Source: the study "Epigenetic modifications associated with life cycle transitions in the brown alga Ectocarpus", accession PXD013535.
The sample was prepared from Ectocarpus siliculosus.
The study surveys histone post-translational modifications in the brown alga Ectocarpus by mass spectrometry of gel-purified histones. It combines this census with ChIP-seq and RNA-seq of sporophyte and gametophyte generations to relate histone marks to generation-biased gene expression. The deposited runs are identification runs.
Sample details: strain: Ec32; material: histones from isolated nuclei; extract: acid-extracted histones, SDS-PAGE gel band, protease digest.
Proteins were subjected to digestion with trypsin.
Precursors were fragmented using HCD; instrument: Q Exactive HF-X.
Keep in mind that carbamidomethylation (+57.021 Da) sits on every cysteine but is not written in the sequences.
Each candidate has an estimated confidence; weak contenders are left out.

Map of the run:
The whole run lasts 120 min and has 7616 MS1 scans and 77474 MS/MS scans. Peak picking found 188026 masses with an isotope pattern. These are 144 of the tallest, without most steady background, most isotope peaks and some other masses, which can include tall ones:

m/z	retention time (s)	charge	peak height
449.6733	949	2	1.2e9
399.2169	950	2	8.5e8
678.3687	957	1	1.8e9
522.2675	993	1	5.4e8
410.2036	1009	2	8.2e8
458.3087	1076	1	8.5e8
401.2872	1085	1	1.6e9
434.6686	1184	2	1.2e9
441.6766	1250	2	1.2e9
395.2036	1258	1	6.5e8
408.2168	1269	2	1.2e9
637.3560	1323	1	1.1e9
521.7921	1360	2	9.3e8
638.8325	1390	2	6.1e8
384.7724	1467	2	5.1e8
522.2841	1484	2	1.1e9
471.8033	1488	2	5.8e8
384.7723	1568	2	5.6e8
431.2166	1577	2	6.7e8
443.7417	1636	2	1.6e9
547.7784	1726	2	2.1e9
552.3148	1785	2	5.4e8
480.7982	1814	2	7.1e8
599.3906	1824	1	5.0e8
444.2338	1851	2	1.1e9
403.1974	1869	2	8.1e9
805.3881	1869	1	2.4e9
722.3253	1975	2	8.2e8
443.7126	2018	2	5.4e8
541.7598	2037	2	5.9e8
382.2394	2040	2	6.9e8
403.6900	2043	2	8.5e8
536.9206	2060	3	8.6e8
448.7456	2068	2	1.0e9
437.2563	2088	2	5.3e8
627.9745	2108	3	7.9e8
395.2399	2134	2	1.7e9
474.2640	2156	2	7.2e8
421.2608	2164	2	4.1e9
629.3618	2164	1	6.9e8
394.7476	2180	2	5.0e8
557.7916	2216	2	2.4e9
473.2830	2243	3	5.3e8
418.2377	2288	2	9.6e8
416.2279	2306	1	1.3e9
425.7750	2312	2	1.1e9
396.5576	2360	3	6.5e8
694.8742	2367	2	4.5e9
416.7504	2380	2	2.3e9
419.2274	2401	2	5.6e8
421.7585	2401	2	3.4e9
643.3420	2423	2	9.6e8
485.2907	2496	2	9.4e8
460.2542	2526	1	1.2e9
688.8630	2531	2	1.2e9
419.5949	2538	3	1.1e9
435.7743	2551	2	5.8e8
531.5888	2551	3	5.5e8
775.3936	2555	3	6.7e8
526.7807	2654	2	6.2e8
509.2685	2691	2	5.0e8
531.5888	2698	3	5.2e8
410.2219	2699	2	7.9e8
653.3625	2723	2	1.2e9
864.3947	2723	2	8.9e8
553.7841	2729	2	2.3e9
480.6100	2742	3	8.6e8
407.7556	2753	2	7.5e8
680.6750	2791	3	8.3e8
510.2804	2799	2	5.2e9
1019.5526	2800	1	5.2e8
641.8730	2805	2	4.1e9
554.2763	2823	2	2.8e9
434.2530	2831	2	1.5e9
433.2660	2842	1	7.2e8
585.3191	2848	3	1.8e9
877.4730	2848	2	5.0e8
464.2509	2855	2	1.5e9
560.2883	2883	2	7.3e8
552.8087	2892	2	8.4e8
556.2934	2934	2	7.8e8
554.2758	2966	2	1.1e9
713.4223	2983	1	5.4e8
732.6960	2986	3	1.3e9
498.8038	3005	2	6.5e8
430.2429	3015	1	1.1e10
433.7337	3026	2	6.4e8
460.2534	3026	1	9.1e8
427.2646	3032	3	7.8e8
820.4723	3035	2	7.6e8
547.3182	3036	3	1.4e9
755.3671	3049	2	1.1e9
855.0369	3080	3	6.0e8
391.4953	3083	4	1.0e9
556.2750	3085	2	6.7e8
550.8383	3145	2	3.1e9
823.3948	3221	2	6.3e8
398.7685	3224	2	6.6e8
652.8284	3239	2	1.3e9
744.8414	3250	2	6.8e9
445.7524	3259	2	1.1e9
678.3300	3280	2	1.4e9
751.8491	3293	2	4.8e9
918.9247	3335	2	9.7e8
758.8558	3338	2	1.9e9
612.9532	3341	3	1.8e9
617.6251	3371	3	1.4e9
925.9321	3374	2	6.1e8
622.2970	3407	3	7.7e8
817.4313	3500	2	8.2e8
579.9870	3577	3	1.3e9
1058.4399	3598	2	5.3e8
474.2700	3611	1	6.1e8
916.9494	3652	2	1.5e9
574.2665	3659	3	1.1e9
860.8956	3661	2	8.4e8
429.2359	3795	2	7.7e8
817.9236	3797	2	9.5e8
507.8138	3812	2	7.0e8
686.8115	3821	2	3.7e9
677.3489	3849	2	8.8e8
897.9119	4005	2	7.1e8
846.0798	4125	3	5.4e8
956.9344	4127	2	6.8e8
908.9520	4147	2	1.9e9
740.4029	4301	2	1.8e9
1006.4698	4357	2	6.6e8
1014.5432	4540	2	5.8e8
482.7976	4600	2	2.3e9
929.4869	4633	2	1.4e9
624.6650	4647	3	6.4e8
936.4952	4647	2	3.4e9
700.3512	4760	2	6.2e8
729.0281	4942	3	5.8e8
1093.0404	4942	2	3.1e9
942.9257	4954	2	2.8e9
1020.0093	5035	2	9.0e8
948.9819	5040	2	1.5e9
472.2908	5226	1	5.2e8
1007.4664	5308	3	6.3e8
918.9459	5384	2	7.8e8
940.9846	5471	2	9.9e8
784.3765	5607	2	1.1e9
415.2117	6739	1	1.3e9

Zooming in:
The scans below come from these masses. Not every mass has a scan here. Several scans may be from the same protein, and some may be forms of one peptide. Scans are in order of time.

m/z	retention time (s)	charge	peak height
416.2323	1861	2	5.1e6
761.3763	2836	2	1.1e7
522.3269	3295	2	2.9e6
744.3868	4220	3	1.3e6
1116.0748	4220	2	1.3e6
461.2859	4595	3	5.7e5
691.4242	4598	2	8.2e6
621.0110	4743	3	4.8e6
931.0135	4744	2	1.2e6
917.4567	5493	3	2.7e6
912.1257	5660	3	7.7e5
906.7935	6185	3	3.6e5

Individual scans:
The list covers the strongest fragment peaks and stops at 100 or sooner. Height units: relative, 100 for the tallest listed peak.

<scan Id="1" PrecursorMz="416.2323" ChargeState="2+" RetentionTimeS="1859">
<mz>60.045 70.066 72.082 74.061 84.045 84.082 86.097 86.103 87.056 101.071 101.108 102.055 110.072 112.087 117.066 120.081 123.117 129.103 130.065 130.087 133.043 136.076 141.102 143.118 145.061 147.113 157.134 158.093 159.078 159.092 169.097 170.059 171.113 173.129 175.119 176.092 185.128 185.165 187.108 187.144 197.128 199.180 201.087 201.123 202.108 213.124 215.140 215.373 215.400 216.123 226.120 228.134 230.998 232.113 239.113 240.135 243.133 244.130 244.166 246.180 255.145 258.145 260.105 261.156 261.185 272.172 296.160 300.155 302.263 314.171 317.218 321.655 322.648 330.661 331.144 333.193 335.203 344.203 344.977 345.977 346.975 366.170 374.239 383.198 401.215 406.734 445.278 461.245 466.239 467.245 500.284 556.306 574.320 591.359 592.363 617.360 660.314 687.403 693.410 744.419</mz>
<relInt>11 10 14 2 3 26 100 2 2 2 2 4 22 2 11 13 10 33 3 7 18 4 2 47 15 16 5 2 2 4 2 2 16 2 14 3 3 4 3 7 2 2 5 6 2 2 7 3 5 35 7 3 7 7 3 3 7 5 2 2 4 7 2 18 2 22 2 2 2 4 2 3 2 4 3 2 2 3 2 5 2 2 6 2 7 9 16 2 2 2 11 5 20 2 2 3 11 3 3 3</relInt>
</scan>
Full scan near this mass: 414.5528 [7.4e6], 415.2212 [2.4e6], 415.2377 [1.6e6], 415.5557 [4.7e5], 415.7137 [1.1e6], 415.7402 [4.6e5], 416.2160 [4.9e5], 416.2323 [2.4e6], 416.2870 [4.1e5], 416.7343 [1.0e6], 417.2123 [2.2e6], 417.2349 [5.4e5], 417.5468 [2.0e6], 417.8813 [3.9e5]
Candidate: SGLEALNK
Match probability: 0.99
From: uracil phosphoribosyltransferase (Esi_0223_0029, D7FRY1)
Ion assignments: 60.045 = a1, 84.045 = imm(E-H2O), 84.082 = imm(K-NH3), 86.097 = imm(L/I), 87.056 = imm(N), 101.108 = imm(K), 102.055 = imm(E), 117.066 = a2, 129.103 = y1-H2O, 130.087 = y1-NH3, 145.061 = b2, 147.113 = y1, 240.135 = b3-H2O, 244.130 = y2-NH3, 258.145 = b3, 261.156 = y2, 296.160 = LEA-H2O internal, 300.155 = GLE internal, 314.171 = LEA internal, 335.203 = y6-H2O++, 344.203 = y6++, 374.239 = y3, 445.278 = y4, 556.306 = y5-H2O, 574.320 = y5, 687.403 = y6, 744.419 = y7

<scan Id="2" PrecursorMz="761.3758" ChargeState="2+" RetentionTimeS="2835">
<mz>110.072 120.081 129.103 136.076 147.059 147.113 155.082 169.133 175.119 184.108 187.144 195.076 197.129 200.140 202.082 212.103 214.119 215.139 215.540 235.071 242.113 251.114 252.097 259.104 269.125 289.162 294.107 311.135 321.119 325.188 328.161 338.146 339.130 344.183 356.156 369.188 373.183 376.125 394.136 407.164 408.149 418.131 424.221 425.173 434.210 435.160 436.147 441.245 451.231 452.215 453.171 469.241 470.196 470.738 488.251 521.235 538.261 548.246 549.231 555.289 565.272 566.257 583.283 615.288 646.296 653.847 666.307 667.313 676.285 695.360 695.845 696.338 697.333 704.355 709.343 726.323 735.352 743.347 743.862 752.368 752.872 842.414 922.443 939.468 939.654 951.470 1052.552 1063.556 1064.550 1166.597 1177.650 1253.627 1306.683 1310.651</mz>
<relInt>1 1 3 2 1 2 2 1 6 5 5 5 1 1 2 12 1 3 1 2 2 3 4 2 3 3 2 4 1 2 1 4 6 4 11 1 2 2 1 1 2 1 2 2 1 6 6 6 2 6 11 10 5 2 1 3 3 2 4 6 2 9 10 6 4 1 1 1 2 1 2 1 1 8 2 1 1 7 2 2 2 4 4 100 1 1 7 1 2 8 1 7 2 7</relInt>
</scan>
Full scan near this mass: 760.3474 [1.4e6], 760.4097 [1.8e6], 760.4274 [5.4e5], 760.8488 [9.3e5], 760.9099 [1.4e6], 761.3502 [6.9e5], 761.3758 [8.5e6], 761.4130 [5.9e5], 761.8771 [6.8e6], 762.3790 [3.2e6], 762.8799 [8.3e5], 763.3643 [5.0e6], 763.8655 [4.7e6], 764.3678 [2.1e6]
Candidate: NPGSNIPVQYYNR
Match probability: 0.99
From: uracil phosphoribosyltransferase (Esi_0223_0029, D7FRY1)
Ion assignments: 136.076 = imm(Y), 155.082 = PG internal, 169.133 = PV-CO internal, 175.119 = y1, 184.108 = a2, 195.076 = b2-NH3, 197.129 = PV internal, 202.082 = SN internal, 212.103 = b2, 242.113 = PGS internal, 251.114 = b3-H2O, 252.097 = b3-NH3, 259.104 = GSN internal, 269.125 = b3, 289.162 = y2, 325.188 = NIP internal, 328.161 = a4, 338.146 = b4-H2O, 339.130 = b4-NH3, 356.156 = b4, 453.171 = b5-NH3, 469.241 = PGSNI internal, 470.196 = b5, 488.251 = PVQY internal, 555.289 = a6, 565.272 = b6-H2O, 566.257 = b6-NH3, 583.283 = b6, 615.288 = y4, 695.845 = y12-NH3++, 704.355 = y12++, 726.323 = y5-NH3, 743.347 = y5, 752.368 = prec-H2O++, 752.872 = prec-H2O++ M+1, 842.414 = y6, 922.443 = y7-NH3, 939.468 = y7, 1052.552 = y8, 1166.597 = y9, 1253.627 = y10, 1310.651 = y11

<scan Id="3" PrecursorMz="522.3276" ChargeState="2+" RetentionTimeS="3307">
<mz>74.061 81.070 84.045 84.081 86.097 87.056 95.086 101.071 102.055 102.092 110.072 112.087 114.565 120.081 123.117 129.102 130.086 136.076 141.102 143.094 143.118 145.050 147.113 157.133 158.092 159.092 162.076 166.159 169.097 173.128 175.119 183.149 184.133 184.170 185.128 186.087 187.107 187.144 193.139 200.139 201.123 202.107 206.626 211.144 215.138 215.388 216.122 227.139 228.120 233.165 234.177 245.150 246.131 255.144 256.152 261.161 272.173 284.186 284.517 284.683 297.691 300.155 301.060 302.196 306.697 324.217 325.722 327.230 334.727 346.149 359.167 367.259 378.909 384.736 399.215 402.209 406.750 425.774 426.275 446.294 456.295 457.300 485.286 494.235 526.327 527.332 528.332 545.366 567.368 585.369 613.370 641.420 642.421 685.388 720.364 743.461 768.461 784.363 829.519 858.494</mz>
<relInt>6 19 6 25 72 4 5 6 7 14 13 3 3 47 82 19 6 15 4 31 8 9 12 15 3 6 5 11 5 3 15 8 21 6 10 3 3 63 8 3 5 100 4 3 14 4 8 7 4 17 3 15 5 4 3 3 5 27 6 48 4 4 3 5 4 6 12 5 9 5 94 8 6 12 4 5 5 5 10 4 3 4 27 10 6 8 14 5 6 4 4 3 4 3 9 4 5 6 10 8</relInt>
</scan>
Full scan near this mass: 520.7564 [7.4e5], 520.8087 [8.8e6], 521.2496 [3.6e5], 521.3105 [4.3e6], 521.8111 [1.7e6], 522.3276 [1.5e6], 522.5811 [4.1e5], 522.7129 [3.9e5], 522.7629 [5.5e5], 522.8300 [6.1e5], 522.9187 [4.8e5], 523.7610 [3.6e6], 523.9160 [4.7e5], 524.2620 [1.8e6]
Candidate: TINAVVSIVK
Match probability: 0.98
From: uracil phosphoribosyltransferase (Esi_0223_0029, D7FRY1)
Ion assignments: 74.061 = a1, 84.081 = imm(K-NH3), 86.097 = imm(L/I), 87.056 = imm(N), 129.102 = y1-H2O, 130.086 = y1-NH3, 147.113 = y1, 187.144 = a2, 215.138 = b2, 406.750 = y8-NH3++, 446.294 = y4, 528.332 = y5-NH3, 545.366 = y5, 685.388 = b7, 829.519 = y8

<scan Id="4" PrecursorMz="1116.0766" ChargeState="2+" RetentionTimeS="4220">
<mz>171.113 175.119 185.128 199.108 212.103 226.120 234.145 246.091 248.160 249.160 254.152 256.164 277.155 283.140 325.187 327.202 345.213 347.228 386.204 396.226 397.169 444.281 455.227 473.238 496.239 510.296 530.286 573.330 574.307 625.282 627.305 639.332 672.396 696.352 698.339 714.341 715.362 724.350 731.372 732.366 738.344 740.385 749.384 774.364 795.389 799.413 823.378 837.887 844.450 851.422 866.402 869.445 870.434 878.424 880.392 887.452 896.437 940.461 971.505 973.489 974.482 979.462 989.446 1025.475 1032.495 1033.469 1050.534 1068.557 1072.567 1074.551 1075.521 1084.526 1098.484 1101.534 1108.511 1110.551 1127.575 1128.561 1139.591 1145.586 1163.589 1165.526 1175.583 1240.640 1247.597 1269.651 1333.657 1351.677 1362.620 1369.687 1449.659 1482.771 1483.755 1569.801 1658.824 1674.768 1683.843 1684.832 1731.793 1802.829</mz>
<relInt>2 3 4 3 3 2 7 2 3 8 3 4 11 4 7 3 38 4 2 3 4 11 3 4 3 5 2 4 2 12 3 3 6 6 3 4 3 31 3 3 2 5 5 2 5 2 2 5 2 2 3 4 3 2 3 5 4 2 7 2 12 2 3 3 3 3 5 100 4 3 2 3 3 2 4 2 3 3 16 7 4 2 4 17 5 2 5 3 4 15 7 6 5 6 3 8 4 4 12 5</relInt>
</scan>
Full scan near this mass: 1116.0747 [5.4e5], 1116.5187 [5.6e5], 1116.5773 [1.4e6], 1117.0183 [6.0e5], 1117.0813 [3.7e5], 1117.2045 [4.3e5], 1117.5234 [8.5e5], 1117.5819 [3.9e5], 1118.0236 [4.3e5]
Candidate: LYLGTNSLETAPPSDVEVPTK
Match probability: 0.99
From: uracil phosphoribosyltransferase (Esi_0223_0029, D7FRY1)
Ion assignments: 171.113 = LG internal, 199.108 = PT internal, 248.160 = y2, 249.160 = a2, 277.155 = b2, 327.202 = y3-H2O, 345.213 = y3, 386.204 = LGTN internal, 397.169 = PPSD internal, 444.281 = y4, 496.239 = PPSDV internal, 573.330 = y5, 625.282 = PPSDVE internal, 672.396 = y6, 731.372 = b7-H2O, 749.384 = b7, 844.450 = b8-H2O, 971.505 = y9, 973.489 = b9-H2O, 974.482 = b9-NH3, 1068.557 = y10, 1074.551 = b10-H2O, 1075.521 = b10-NH3, 1139.591 = y11, 1145.586 = b11-H2O, 1163.589 = b11, 1240.640 = y12, 1351.677 = y13-H2O, 1369.687 = y13, 1482.771 = y14, 1569.801 = y15, 1658.824 = b16, 1683.843 = y16, 1684.832 = y16 M+1

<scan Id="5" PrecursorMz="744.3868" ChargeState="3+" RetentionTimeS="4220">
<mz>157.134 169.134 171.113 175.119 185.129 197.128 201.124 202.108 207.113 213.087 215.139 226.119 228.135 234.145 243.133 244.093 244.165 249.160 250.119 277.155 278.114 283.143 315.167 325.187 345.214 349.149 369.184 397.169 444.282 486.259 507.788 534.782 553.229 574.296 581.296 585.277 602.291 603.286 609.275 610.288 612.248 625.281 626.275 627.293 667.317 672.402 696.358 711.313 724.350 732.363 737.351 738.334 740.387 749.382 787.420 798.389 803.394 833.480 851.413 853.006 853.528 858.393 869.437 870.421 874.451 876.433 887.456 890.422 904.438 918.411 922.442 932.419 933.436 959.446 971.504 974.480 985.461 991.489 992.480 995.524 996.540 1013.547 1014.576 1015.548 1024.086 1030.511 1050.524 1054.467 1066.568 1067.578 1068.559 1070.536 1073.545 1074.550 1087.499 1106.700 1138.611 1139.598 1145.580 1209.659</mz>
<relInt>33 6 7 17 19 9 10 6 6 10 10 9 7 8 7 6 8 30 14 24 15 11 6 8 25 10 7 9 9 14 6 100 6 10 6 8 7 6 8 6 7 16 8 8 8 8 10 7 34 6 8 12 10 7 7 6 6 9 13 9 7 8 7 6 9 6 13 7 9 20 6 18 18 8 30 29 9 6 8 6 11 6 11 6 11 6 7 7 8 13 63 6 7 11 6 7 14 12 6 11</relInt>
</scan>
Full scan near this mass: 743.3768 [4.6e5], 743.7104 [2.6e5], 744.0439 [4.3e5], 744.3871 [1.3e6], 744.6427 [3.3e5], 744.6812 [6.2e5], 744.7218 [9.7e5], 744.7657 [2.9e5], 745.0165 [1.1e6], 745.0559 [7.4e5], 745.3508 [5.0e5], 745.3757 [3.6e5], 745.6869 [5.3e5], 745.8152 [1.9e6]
The same neutral mass as scan 4, at another charge and at about the same time. Shared peaks include that scan's b2, b7, y3, y4, y9, y10 and y11.
Candidate: LYLGTNSLETAPPSDVEVPTK
Match probability: 0.99
From: uracil phosphoribosyltransferase (Esi_0223_0029, D7FRY1)
Ion assignments: 249.160 = a2, 277.155 = b2, 315.167 = NSL internal, 345.214 = y3, 397.169 = PPSD internal, 444.282 = y4, 486.259 = y9++, 534.782 = y10++, 625.281 = PPSDVE internal, 732.363 = b7-NH3, 749.382 = b7, 787.420 = y7, 874.451 = y8, 971.504 = y9, 974.480 = b9-NH3, 1050.524 = y20-H2O++, 1068.559 = y10, 1074.550 = b10-H2O, 1139.598 = y11, 1145.580 = b11-H2O

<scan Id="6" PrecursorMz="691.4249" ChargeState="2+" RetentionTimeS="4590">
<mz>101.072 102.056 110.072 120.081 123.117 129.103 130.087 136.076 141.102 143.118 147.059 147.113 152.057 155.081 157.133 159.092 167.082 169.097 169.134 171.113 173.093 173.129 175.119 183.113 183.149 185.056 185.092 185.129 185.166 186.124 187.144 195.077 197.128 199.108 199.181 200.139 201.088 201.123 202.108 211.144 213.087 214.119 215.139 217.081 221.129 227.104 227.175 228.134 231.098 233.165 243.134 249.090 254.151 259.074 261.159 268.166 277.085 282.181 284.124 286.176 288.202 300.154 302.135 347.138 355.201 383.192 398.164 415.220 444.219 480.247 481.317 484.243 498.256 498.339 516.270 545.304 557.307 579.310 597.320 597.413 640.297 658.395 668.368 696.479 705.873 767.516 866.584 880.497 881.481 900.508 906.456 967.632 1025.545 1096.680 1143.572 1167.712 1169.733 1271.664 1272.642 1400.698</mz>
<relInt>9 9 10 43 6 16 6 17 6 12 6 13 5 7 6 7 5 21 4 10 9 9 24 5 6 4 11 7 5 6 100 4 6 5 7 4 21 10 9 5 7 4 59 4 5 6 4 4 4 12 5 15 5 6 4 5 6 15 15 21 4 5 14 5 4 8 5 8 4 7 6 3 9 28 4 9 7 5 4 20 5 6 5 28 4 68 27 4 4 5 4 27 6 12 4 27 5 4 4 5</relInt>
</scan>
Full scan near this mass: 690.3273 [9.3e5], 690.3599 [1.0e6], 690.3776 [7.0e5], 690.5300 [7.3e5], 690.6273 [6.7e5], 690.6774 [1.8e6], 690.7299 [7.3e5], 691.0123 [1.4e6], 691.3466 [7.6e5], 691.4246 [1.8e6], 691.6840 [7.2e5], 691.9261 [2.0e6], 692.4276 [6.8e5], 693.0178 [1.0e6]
Candidate: TIAETVAVVPILR
Match probability: 0.99
From: uracil phosphoribosyltransferase (Esi_0223_0029, D7FRY1)
Ion assignments: 102.056 = imm(E), 143.118 = VA-CO internal, 157.133 = IA-CO internal, 171.113 = VA internal, 173.093 = AE-CO internal, 173.129 = TV-CO internal, 175.119 = y1, 183.113 = TV-H2O internal, 183.149 = PI-CO internal, 185.129 = IA internal, 187.144 = a2, 197.128 = b2-H2O, 199.181 = IL-CO internal, 201.088 = AE internal, 201.123 = TV internal, 211.144 = PI internal, 213.087 = ET-H2O internal, 215.139 = b2, 227.175 = IL internal, 231.098 = ET internal, 268.166 = b3-H2O, 284.124 = AET-H2O internal, 286.176 = b3, 288.202 = y2, 302.135 = AET internal, 415.220 = b4, 481.317 = y4-NH3, 498.256 = b5-H2O, 498.339 = y4, 516.270 = b5, 597.320 = b6-H2O, 597.413 = y5, 668.368 = b7-H2O, 696.479 = y6, 767.516 = y7, 866.584 = y8, 967.632 = y9, 1096.680 = y10, 1167.712 = y11

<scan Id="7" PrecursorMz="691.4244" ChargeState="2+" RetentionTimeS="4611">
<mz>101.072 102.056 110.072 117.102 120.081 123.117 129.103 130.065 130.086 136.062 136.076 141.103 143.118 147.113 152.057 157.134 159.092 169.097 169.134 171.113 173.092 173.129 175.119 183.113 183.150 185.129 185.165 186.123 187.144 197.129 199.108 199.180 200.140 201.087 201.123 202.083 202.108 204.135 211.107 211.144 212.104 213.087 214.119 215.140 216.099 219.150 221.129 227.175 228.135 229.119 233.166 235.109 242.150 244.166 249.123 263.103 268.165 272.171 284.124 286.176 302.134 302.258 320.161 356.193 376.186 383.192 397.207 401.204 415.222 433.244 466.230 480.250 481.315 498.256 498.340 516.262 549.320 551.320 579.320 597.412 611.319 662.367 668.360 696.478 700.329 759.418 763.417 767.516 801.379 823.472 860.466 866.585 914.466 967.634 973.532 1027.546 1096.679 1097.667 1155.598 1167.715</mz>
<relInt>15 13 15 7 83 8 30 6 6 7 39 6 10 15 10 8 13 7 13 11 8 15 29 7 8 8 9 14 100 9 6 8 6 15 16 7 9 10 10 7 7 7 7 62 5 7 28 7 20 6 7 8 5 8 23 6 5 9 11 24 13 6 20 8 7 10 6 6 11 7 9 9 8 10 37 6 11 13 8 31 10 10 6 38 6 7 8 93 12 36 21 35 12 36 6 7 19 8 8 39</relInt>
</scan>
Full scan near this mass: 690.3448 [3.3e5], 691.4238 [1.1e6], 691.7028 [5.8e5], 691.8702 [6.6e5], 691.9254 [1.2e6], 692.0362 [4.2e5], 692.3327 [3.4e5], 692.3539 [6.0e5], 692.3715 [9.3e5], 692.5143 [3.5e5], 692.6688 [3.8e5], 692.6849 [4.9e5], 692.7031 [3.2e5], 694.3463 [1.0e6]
Same precursor as scan 6 and at about the same time. The peaks in common include that scan's y4, y5, y6, y7, y8, y9, y10 and y11.
Candidate: TIAETVAVVPILR
Match probability: 0.99
From: uracil phosphoribosyltransferase (Esi_0223_0029, D7FRY1)
Ion assignments: 102.056 = imm(E), 175.119 = y1, 187.144 = a2, 197.129 = b2-H2O, 215.140 = b2, 268.165 = b3-H2O, 284.124 = AET-H2O internal, 286.176 = b3, 302.134 = AET internal, 397.207 = b4-H2O, 401.204 = AETV internal, 415.222 = b4, 481.315 = y4-NH3, 498.256 = b5-H2O, 498.340 = y4, 516.262 = b5, 597.412 = y5, 668.360 = b7-H2O, 696.478 = y6, 767.516 = y7, 866.585 = y8, 967.634 = y9, 1096.679 = y10, 1167.715 = y11

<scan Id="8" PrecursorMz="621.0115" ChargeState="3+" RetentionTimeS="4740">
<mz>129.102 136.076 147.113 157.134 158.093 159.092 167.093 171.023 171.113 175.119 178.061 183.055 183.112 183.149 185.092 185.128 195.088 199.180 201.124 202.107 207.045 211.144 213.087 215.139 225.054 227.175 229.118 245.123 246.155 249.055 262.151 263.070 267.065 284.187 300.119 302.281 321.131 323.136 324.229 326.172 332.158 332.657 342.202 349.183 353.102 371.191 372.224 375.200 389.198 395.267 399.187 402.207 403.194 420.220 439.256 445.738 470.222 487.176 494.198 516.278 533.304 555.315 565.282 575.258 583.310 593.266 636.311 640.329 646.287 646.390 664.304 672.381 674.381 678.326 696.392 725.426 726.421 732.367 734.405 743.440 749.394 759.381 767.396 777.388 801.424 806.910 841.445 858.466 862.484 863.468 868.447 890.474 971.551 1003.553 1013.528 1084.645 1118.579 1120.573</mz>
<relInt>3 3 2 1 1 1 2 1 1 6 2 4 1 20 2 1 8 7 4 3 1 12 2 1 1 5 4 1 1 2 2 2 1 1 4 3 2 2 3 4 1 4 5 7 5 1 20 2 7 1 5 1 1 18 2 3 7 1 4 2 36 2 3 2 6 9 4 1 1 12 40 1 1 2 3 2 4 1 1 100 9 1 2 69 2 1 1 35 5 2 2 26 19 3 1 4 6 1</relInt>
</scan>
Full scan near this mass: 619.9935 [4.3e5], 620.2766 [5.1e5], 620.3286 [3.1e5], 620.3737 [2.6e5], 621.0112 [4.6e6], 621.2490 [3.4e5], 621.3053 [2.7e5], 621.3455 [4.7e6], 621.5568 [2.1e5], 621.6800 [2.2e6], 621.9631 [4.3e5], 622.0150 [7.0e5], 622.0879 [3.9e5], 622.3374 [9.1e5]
Candidate: GHPSDVALILDPIIASSR
Match probability: 0.99
From: uracil phosphoribosyltransferase (Esi_0223_0029, D7FRY1)
Ion assignments: 157.134 = AL-CO internal, 158.093 = y1-NH3, 167.093 = a2, 171.113 = VA internal, 175.119 = y1, 183.149 = PI-CO internal, 185.092 = PS internal, 185.128 = AL internal, 195.088 = b2, 199.180 = LI-CO internal, 201.124 = LD-CO internal, 211.144 = PI internal, 213.087 = DP internal, 227.175 = LI internal, 229.118 = LD internal, 245.123 = y2-NH3, 262.151 = y2, 300.119 = PSD internal, 324.229 = PII internal, 326.172 = LDP internal, 332.158 = y3-NH3, 332.657 = b7++, 342.202 = ILD internal, 349.183 = y3, 372.224 = y7++, 389.198 = b8++, 395.267 = PIIA internal, 399.187 = PSDV internal, 402.207 = y4-H2O, 403.194 = y4-NH3, 420.220 = y4, 439.256 = ILDP internal, 445.738 = b9++, 470.222 = PSDVA internal, 494.198 = b5, 516.278 = y5-NH3, 533.304 = y5, 575.258 = b6-H2O, 583.310 = PSDVAL internal, 593.266 = b6, 636.311 = a7, 646.287 = b7-H2O, 646.390 = y6, 664.304 = b7, 725.426 = y7-H2O, 726.421 = y7-NH3, 743.440 = y7, 749.394 = a8, 759.381 = b8-H2O, 777.388 = b8, 841.445 = y8-NH3, 858.466 = y8, 890.474 = b9, 971.551 = y9, 1003.553 = b10, 1084.645 = y10, 1118.579 = b11

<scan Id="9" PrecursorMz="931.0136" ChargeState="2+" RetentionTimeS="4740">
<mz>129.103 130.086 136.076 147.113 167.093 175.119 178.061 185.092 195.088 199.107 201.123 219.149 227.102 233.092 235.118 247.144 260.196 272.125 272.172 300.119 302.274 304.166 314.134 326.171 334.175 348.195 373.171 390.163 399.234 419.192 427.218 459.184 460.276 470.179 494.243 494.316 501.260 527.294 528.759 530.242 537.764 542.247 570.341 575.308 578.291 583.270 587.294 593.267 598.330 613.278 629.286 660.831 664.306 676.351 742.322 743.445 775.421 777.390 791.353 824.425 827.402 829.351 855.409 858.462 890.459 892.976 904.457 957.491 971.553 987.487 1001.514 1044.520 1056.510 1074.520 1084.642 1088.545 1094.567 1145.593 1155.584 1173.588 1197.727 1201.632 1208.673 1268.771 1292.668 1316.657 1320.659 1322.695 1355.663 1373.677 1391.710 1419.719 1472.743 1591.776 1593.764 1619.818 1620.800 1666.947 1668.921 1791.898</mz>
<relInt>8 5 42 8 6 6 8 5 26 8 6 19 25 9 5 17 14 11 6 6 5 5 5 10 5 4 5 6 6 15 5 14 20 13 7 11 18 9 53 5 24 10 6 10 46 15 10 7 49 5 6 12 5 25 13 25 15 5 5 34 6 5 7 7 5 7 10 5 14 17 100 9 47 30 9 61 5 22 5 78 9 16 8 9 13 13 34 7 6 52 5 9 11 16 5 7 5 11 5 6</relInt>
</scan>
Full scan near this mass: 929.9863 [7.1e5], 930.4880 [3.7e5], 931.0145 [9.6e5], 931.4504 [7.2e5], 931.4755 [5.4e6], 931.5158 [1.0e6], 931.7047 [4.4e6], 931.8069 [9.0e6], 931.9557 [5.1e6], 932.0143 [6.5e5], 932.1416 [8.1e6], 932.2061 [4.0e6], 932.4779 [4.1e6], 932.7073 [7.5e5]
The same neutral mass as scan 8, in a different charge state and at about the same time. Shared peaks include scan 8's b7, b8, b9, y1, y7, y8, y9 and y10.
Candidate: GHPSDVALILDPIIASSR
Match probability: 0.90
From: uracil phosphoribosyltransferase (Esi_0223_0029, D7FRY1)
Ion assignments: 167.093 = a2, 175.119 = y1, 195.088 = b2, 593.267 = b6, 664.306 = b7, 743.445 = y7, 777.390 = b8, 858.462 = y8, 890.459 = b9, 971.553 = y9, 1084.642 = y10, 1197.727 = y11, 1268.771 = y12, 1666.947 = y16, 1668.921 = b17-H2O

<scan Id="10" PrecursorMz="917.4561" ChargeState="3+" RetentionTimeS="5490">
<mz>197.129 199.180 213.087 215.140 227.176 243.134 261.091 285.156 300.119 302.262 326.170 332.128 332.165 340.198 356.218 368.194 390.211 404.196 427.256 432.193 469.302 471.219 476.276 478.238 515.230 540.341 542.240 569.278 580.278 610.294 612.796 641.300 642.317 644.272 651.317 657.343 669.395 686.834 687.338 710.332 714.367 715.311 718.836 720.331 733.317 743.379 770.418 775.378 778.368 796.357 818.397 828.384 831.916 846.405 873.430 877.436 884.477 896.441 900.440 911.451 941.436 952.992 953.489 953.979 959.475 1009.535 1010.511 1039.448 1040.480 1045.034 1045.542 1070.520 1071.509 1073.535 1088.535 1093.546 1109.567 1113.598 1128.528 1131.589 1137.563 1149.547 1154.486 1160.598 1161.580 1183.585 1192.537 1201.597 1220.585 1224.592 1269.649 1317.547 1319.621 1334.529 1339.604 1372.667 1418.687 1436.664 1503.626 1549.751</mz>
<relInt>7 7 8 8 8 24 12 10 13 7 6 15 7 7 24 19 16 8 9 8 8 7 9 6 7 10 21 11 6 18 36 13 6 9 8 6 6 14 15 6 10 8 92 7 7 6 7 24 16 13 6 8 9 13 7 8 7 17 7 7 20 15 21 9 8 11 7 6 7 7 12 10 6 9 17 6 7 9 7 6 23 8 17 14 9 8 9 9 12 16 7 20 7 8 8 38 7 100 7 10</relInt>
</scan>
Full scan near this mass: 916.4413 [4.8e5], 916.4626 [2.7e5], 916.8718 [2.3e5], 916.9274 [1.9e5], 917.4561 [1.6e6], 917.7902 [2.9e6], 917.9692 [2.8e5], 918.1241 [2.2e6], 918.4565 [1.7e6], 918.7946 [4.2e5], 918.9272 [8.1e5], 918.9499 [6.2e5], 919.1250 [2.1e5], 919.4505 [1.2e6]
Candidate: GGLGM(+15.99)TEALLELLPDSPVYHVGM(+15.99)YR
Match probability: 0.99
From: uracil phosphoribosyltransferase (Esi_0223_0029, D7FRY1)
Ion assignments: 197.129 = PV internal, 199.180 = LL-CO internal, 213.087 = PD internal, 215.140 = LE-CO internal, 227.176 = LL internal, 243.134 = LE internal, 285.156 = b4, 300.119 = PDS internal, 326.170 = LPD internal, 356.218 = LLE internal, 368.194 = b5-CH4SO, 404.196 = a5, 427.256 = EALL internal, 432.193 = b5, 469.302 = LLEL internal, 471.219 = y7++, 478.238 = y4-CH4SO, 515.230 = b6-H2O, 542.240 = y4, 569.278 = y9++, 612.796 = y10++, 641.300 = y5, 644.272 = b7-H2O, 686.834 = y12-CH4SO++, 687.338 = y12-CH4SO++ M+1, 710.332 = y12-NH3++, 714.367 = y6-CH4SO, 715.311 = b8-H2O, 718.836 = y12++, 733.317 = b8, 743.379 = y13-CH4SO++, 775.378 = y13++, 778.368 = y6, 828.384 = b9-H2O, 831.916 = y14++, 846.405 = b9, 877.436 = y7-CH4SO, 896.441 = y15++, 911.451 = prec-H2O+++, 941.436 = y7, 952.992 = y16++, 953.489 = y16++ M+1, 959.475 = b10, 1009.535 = y17++, 1040.480 = y8, 1045.034 = y18++, 1045.542 = y18++ M+1, 1070.520 = b11-H2O, 1088.535 = b11, 1109.567 = y19++, 1137.563 = y9, 1183.585 = b12-H2O, 1201.597 = b12, 1224.592 = y10, 1339.604 = y11, 1372.667 = y12-CH4SO, 1436.664 = y12, 1549.751 = y13

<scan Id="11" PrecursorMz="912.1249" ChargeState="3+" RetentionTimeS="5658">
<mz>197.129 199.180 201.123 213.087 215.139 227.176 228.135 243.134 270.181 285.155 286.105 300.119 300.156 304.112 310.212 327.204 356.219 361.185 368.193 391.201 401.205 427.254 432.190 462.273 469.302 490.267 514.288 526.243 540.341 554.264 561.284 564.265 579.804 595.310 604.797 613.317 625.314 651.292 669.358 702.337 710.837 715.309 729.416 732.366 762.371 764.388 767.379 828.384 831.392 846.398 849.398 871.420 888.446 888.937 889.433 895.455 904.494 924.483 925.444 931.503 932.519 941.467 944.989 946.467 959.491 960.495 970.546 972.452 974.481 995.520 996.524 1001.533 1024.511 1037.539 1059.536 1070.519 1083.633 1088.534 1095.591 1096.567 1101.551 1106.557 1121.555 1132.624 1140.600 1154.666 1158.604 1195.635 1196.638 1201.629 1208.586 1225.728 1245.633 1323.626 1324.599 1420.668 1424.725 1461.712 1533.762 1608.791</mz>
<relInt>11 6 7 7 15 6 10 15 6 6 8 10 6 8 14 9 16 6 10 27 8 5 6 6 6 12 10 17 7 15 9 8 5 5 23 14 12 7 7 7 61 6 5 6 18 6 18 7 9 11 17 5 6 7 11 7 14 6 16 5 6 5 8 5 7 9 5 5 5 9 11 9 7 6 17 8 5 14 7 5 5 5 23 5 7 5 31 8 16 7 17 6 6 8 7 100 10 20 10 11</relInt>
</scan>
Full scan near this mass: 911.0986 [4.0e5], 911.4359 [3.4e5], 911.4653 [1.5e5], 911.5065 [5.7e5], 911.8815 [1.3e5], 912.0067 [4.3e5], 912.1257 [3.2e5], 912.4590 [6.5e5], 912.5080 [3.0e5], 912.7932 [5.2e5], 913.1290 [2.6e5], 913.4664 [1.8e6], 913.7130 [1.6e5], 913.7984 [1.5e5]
Compared with scan 10, the neutral mass is about 15.99 Da lighter. The peaks in common include scan 10's b4, b5, b9, b10 and b11. Shifted by that mass: scan 10's y4 to 526.243, y5 to 625.314, y6 to 762.371, y7 to 925.444, y9 to 1121.555.
Candidate: GGLGM(+15.99)TEALLELLPDSPVYHVGMYR
Match probability: 0.99
From: uracil phosphoribosyltransferase (Esi_0223_0029, D7FRY1)
Ion assignments: 197.129 = PV internal, 199.180 = LL-CO internal, 213.087 = PD internal, 227.176 = LL internal, 228.135 = b3, 243.134 = LE internal, 285.155 = b4, 300.119 = PDS internal, 356.219 = LLE internal, 368.193 = b5-CH4SO, 427.254 = EALL internal, 432.190 = b5, 469.302 = LLEL internal, 526.243 = y4, 561.284 = y9++, 604.797 = y10++, 625.314 = y5, 702.337 = y12-NH3++, 710.837 = y12++, 715.309 = b8-H2O, 762.371 = y6, 767.379 = y13++, 828.384 = b9-H2O, 846.398 = b9, 888.446 = y15++, 925.444 = y7, 941.467 = b10-H2O, 944.989 = y16++, 959.491 = b10, 960.495 = b10 M+1, 1001.533 = y17++, 1024.511 = y8, 1070.519 = b11-H2O, 1088.534 = b11, 1101.551 = y19++, 1121.555 = y9, 1201.629 = b12, 1208.586 = y10, 1323.626 = y11, 1420.668 = y12, 1533.762 = y13
Probably mixed in: ITLADITVASALVYPM(+15.99)K [z=2] - 215.139 = b2, 391.201 = y3, 514.288 = b5, 554.264 = y4, 924.483 = y8, 995.520 = y9, 1195.635 = y11

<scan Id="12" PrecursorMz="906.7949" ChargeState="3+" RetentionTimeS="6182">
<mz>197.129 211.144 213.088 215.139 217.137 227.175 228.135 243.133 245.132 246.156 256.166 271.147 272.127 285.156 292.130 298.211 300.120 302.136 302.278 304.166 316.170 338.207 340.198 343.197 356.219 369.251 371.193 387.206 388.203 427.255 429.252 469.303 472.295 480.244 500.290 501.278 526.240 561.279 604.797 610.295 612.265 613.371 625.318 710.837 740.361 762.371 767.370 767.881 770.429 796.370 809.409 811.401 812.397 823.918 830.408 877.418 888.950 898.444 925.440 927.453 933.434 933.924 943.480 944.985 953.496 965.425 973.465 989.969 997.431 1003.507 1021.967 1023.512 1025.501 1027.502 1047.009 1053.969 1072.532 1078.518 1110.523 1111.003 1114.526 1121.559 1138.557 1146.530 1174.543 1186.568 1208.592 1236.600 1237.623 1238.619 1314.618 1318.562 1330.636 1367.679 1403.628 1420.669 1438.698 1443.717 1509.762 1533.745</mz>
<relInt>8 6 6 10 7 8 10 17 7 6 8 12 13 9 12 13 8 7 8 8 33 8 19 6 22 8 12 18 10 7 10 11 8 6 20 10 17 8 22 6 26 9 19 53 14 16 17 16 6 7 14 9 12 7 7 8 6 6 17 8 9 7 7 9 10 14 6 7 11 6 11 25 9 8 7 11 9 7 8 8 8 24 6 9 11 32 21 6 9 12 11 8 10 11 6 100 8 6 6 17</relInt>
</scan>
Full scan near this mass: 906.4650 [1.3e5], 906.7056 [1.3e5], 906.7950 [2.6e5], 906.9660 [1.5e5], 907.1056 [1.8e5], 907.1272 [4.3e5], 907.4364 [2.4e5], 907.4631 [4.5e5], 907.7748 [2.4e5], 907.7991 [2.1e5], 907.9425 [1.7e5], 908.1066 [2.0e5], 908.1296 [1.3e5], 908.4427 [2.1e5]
Against scan 11, the neutral mass is about 15.99 Da lighter. The peaks in common include that scan's y9++, y10, y10++, y12, y12++, y13, y13++ and y16++. Moved by the same mass: that scan's b9 to 830.408, b10 to 943.480, b11 to 1072.532.
Candidate: GGLGMTEALLELLPDSPVYHVGMYR
Match probability: 0.99
From: uracil phosphoribosyltransferase (Esi_0223_0029, D7FRY1)
Ion assignments: 228.135 = b3, 285.156 = b4, 298.211 = ALL internal, 300.120 = PDS internal, 302.136 = TEA internal, 338.207 = LLE-H2O internal, 356.219 = LLE internal, 427.255 = EALL internal, 469.303 = LLEL internal, 526.240 = y4, 561.279 = y9++, 604.797 = y10++, 625.318 = y5, 710.837 = y12++, 762.371 = y6, 767.370 = y13++, 812.397 = b9-H2O, 823.918 = y14++, 830.408 = b9, 925.440 = y7, 943.480 = b10, 944.985 = y16++, 1072.532 = b11, 1121.559 = y9, 1208.592 = y10, 1237.623 = y22-NH3++, 1403.628 = y12-NH3, 1420.669 = y12, 1533.745 = y13

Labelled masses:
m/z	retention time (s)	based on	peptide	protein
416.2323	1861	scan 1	SGLEALNK	uracil phosphoribosyltransferase (D7FRY1)
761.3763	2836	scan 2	NPGSNIPVQYYNR	uracil phosphoribosyltransferase (D7FRY1)
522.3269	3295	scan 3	TINAVVSIVK	uracil phosphoribosyltransferase (D7FRY1)
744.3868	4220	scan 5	LYLGTNSLETAPPSDVEVPTK	uracil phosphoribosyltransferase (D7FRY1)
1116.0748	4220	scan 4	LYLGTNSLETAPPSDVEVPTK	uracil phosphoribosyltransferase (D7FRY1)
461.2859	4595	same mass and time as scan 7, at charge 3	TIAETVAVVPILR	uracil phosphoribosyltransferase (D7FRY1)
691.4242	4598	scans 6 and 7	TIAETVAVVPILR	uracil phosphoribosyltransferase (D7FRY1)
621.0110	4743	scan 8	GHPSDVALILDPIIASSR	uracil phosphoribosyltransferase (D7FRY1)
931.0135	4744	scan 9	GHPSDVALILDPIIASSR	uracil phosphoribosyltransferase (D7FRY1)
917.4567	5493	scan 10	GGLGM(+15.99)TEALLELLPDSPVYHVGM(+15.99)YR	uracil phosphoribosyltransferase (D7FRY1)
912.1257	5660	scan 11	GGLGM(+15.99)TEALLELLPDSPVYHVGMYR	uracil phosphoribosyltransferase (D7FRY1)
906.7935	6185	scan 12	GGLGMTEALLELLPDSPVYHVGMYR	uracil phosphoribosyltransferase (D7FRY1)

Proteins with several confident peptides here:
- Scans 1, 2, 3, 4, 5, 6, 7, 8, 9, 10, 11 and 12: 7 peptides of uracil phosphoribosyltransferase (Esi_0223_0029, D7FRY1). These scans cover residues 72-122, 126-153, 170-177 and 210-230 of its 236 residues.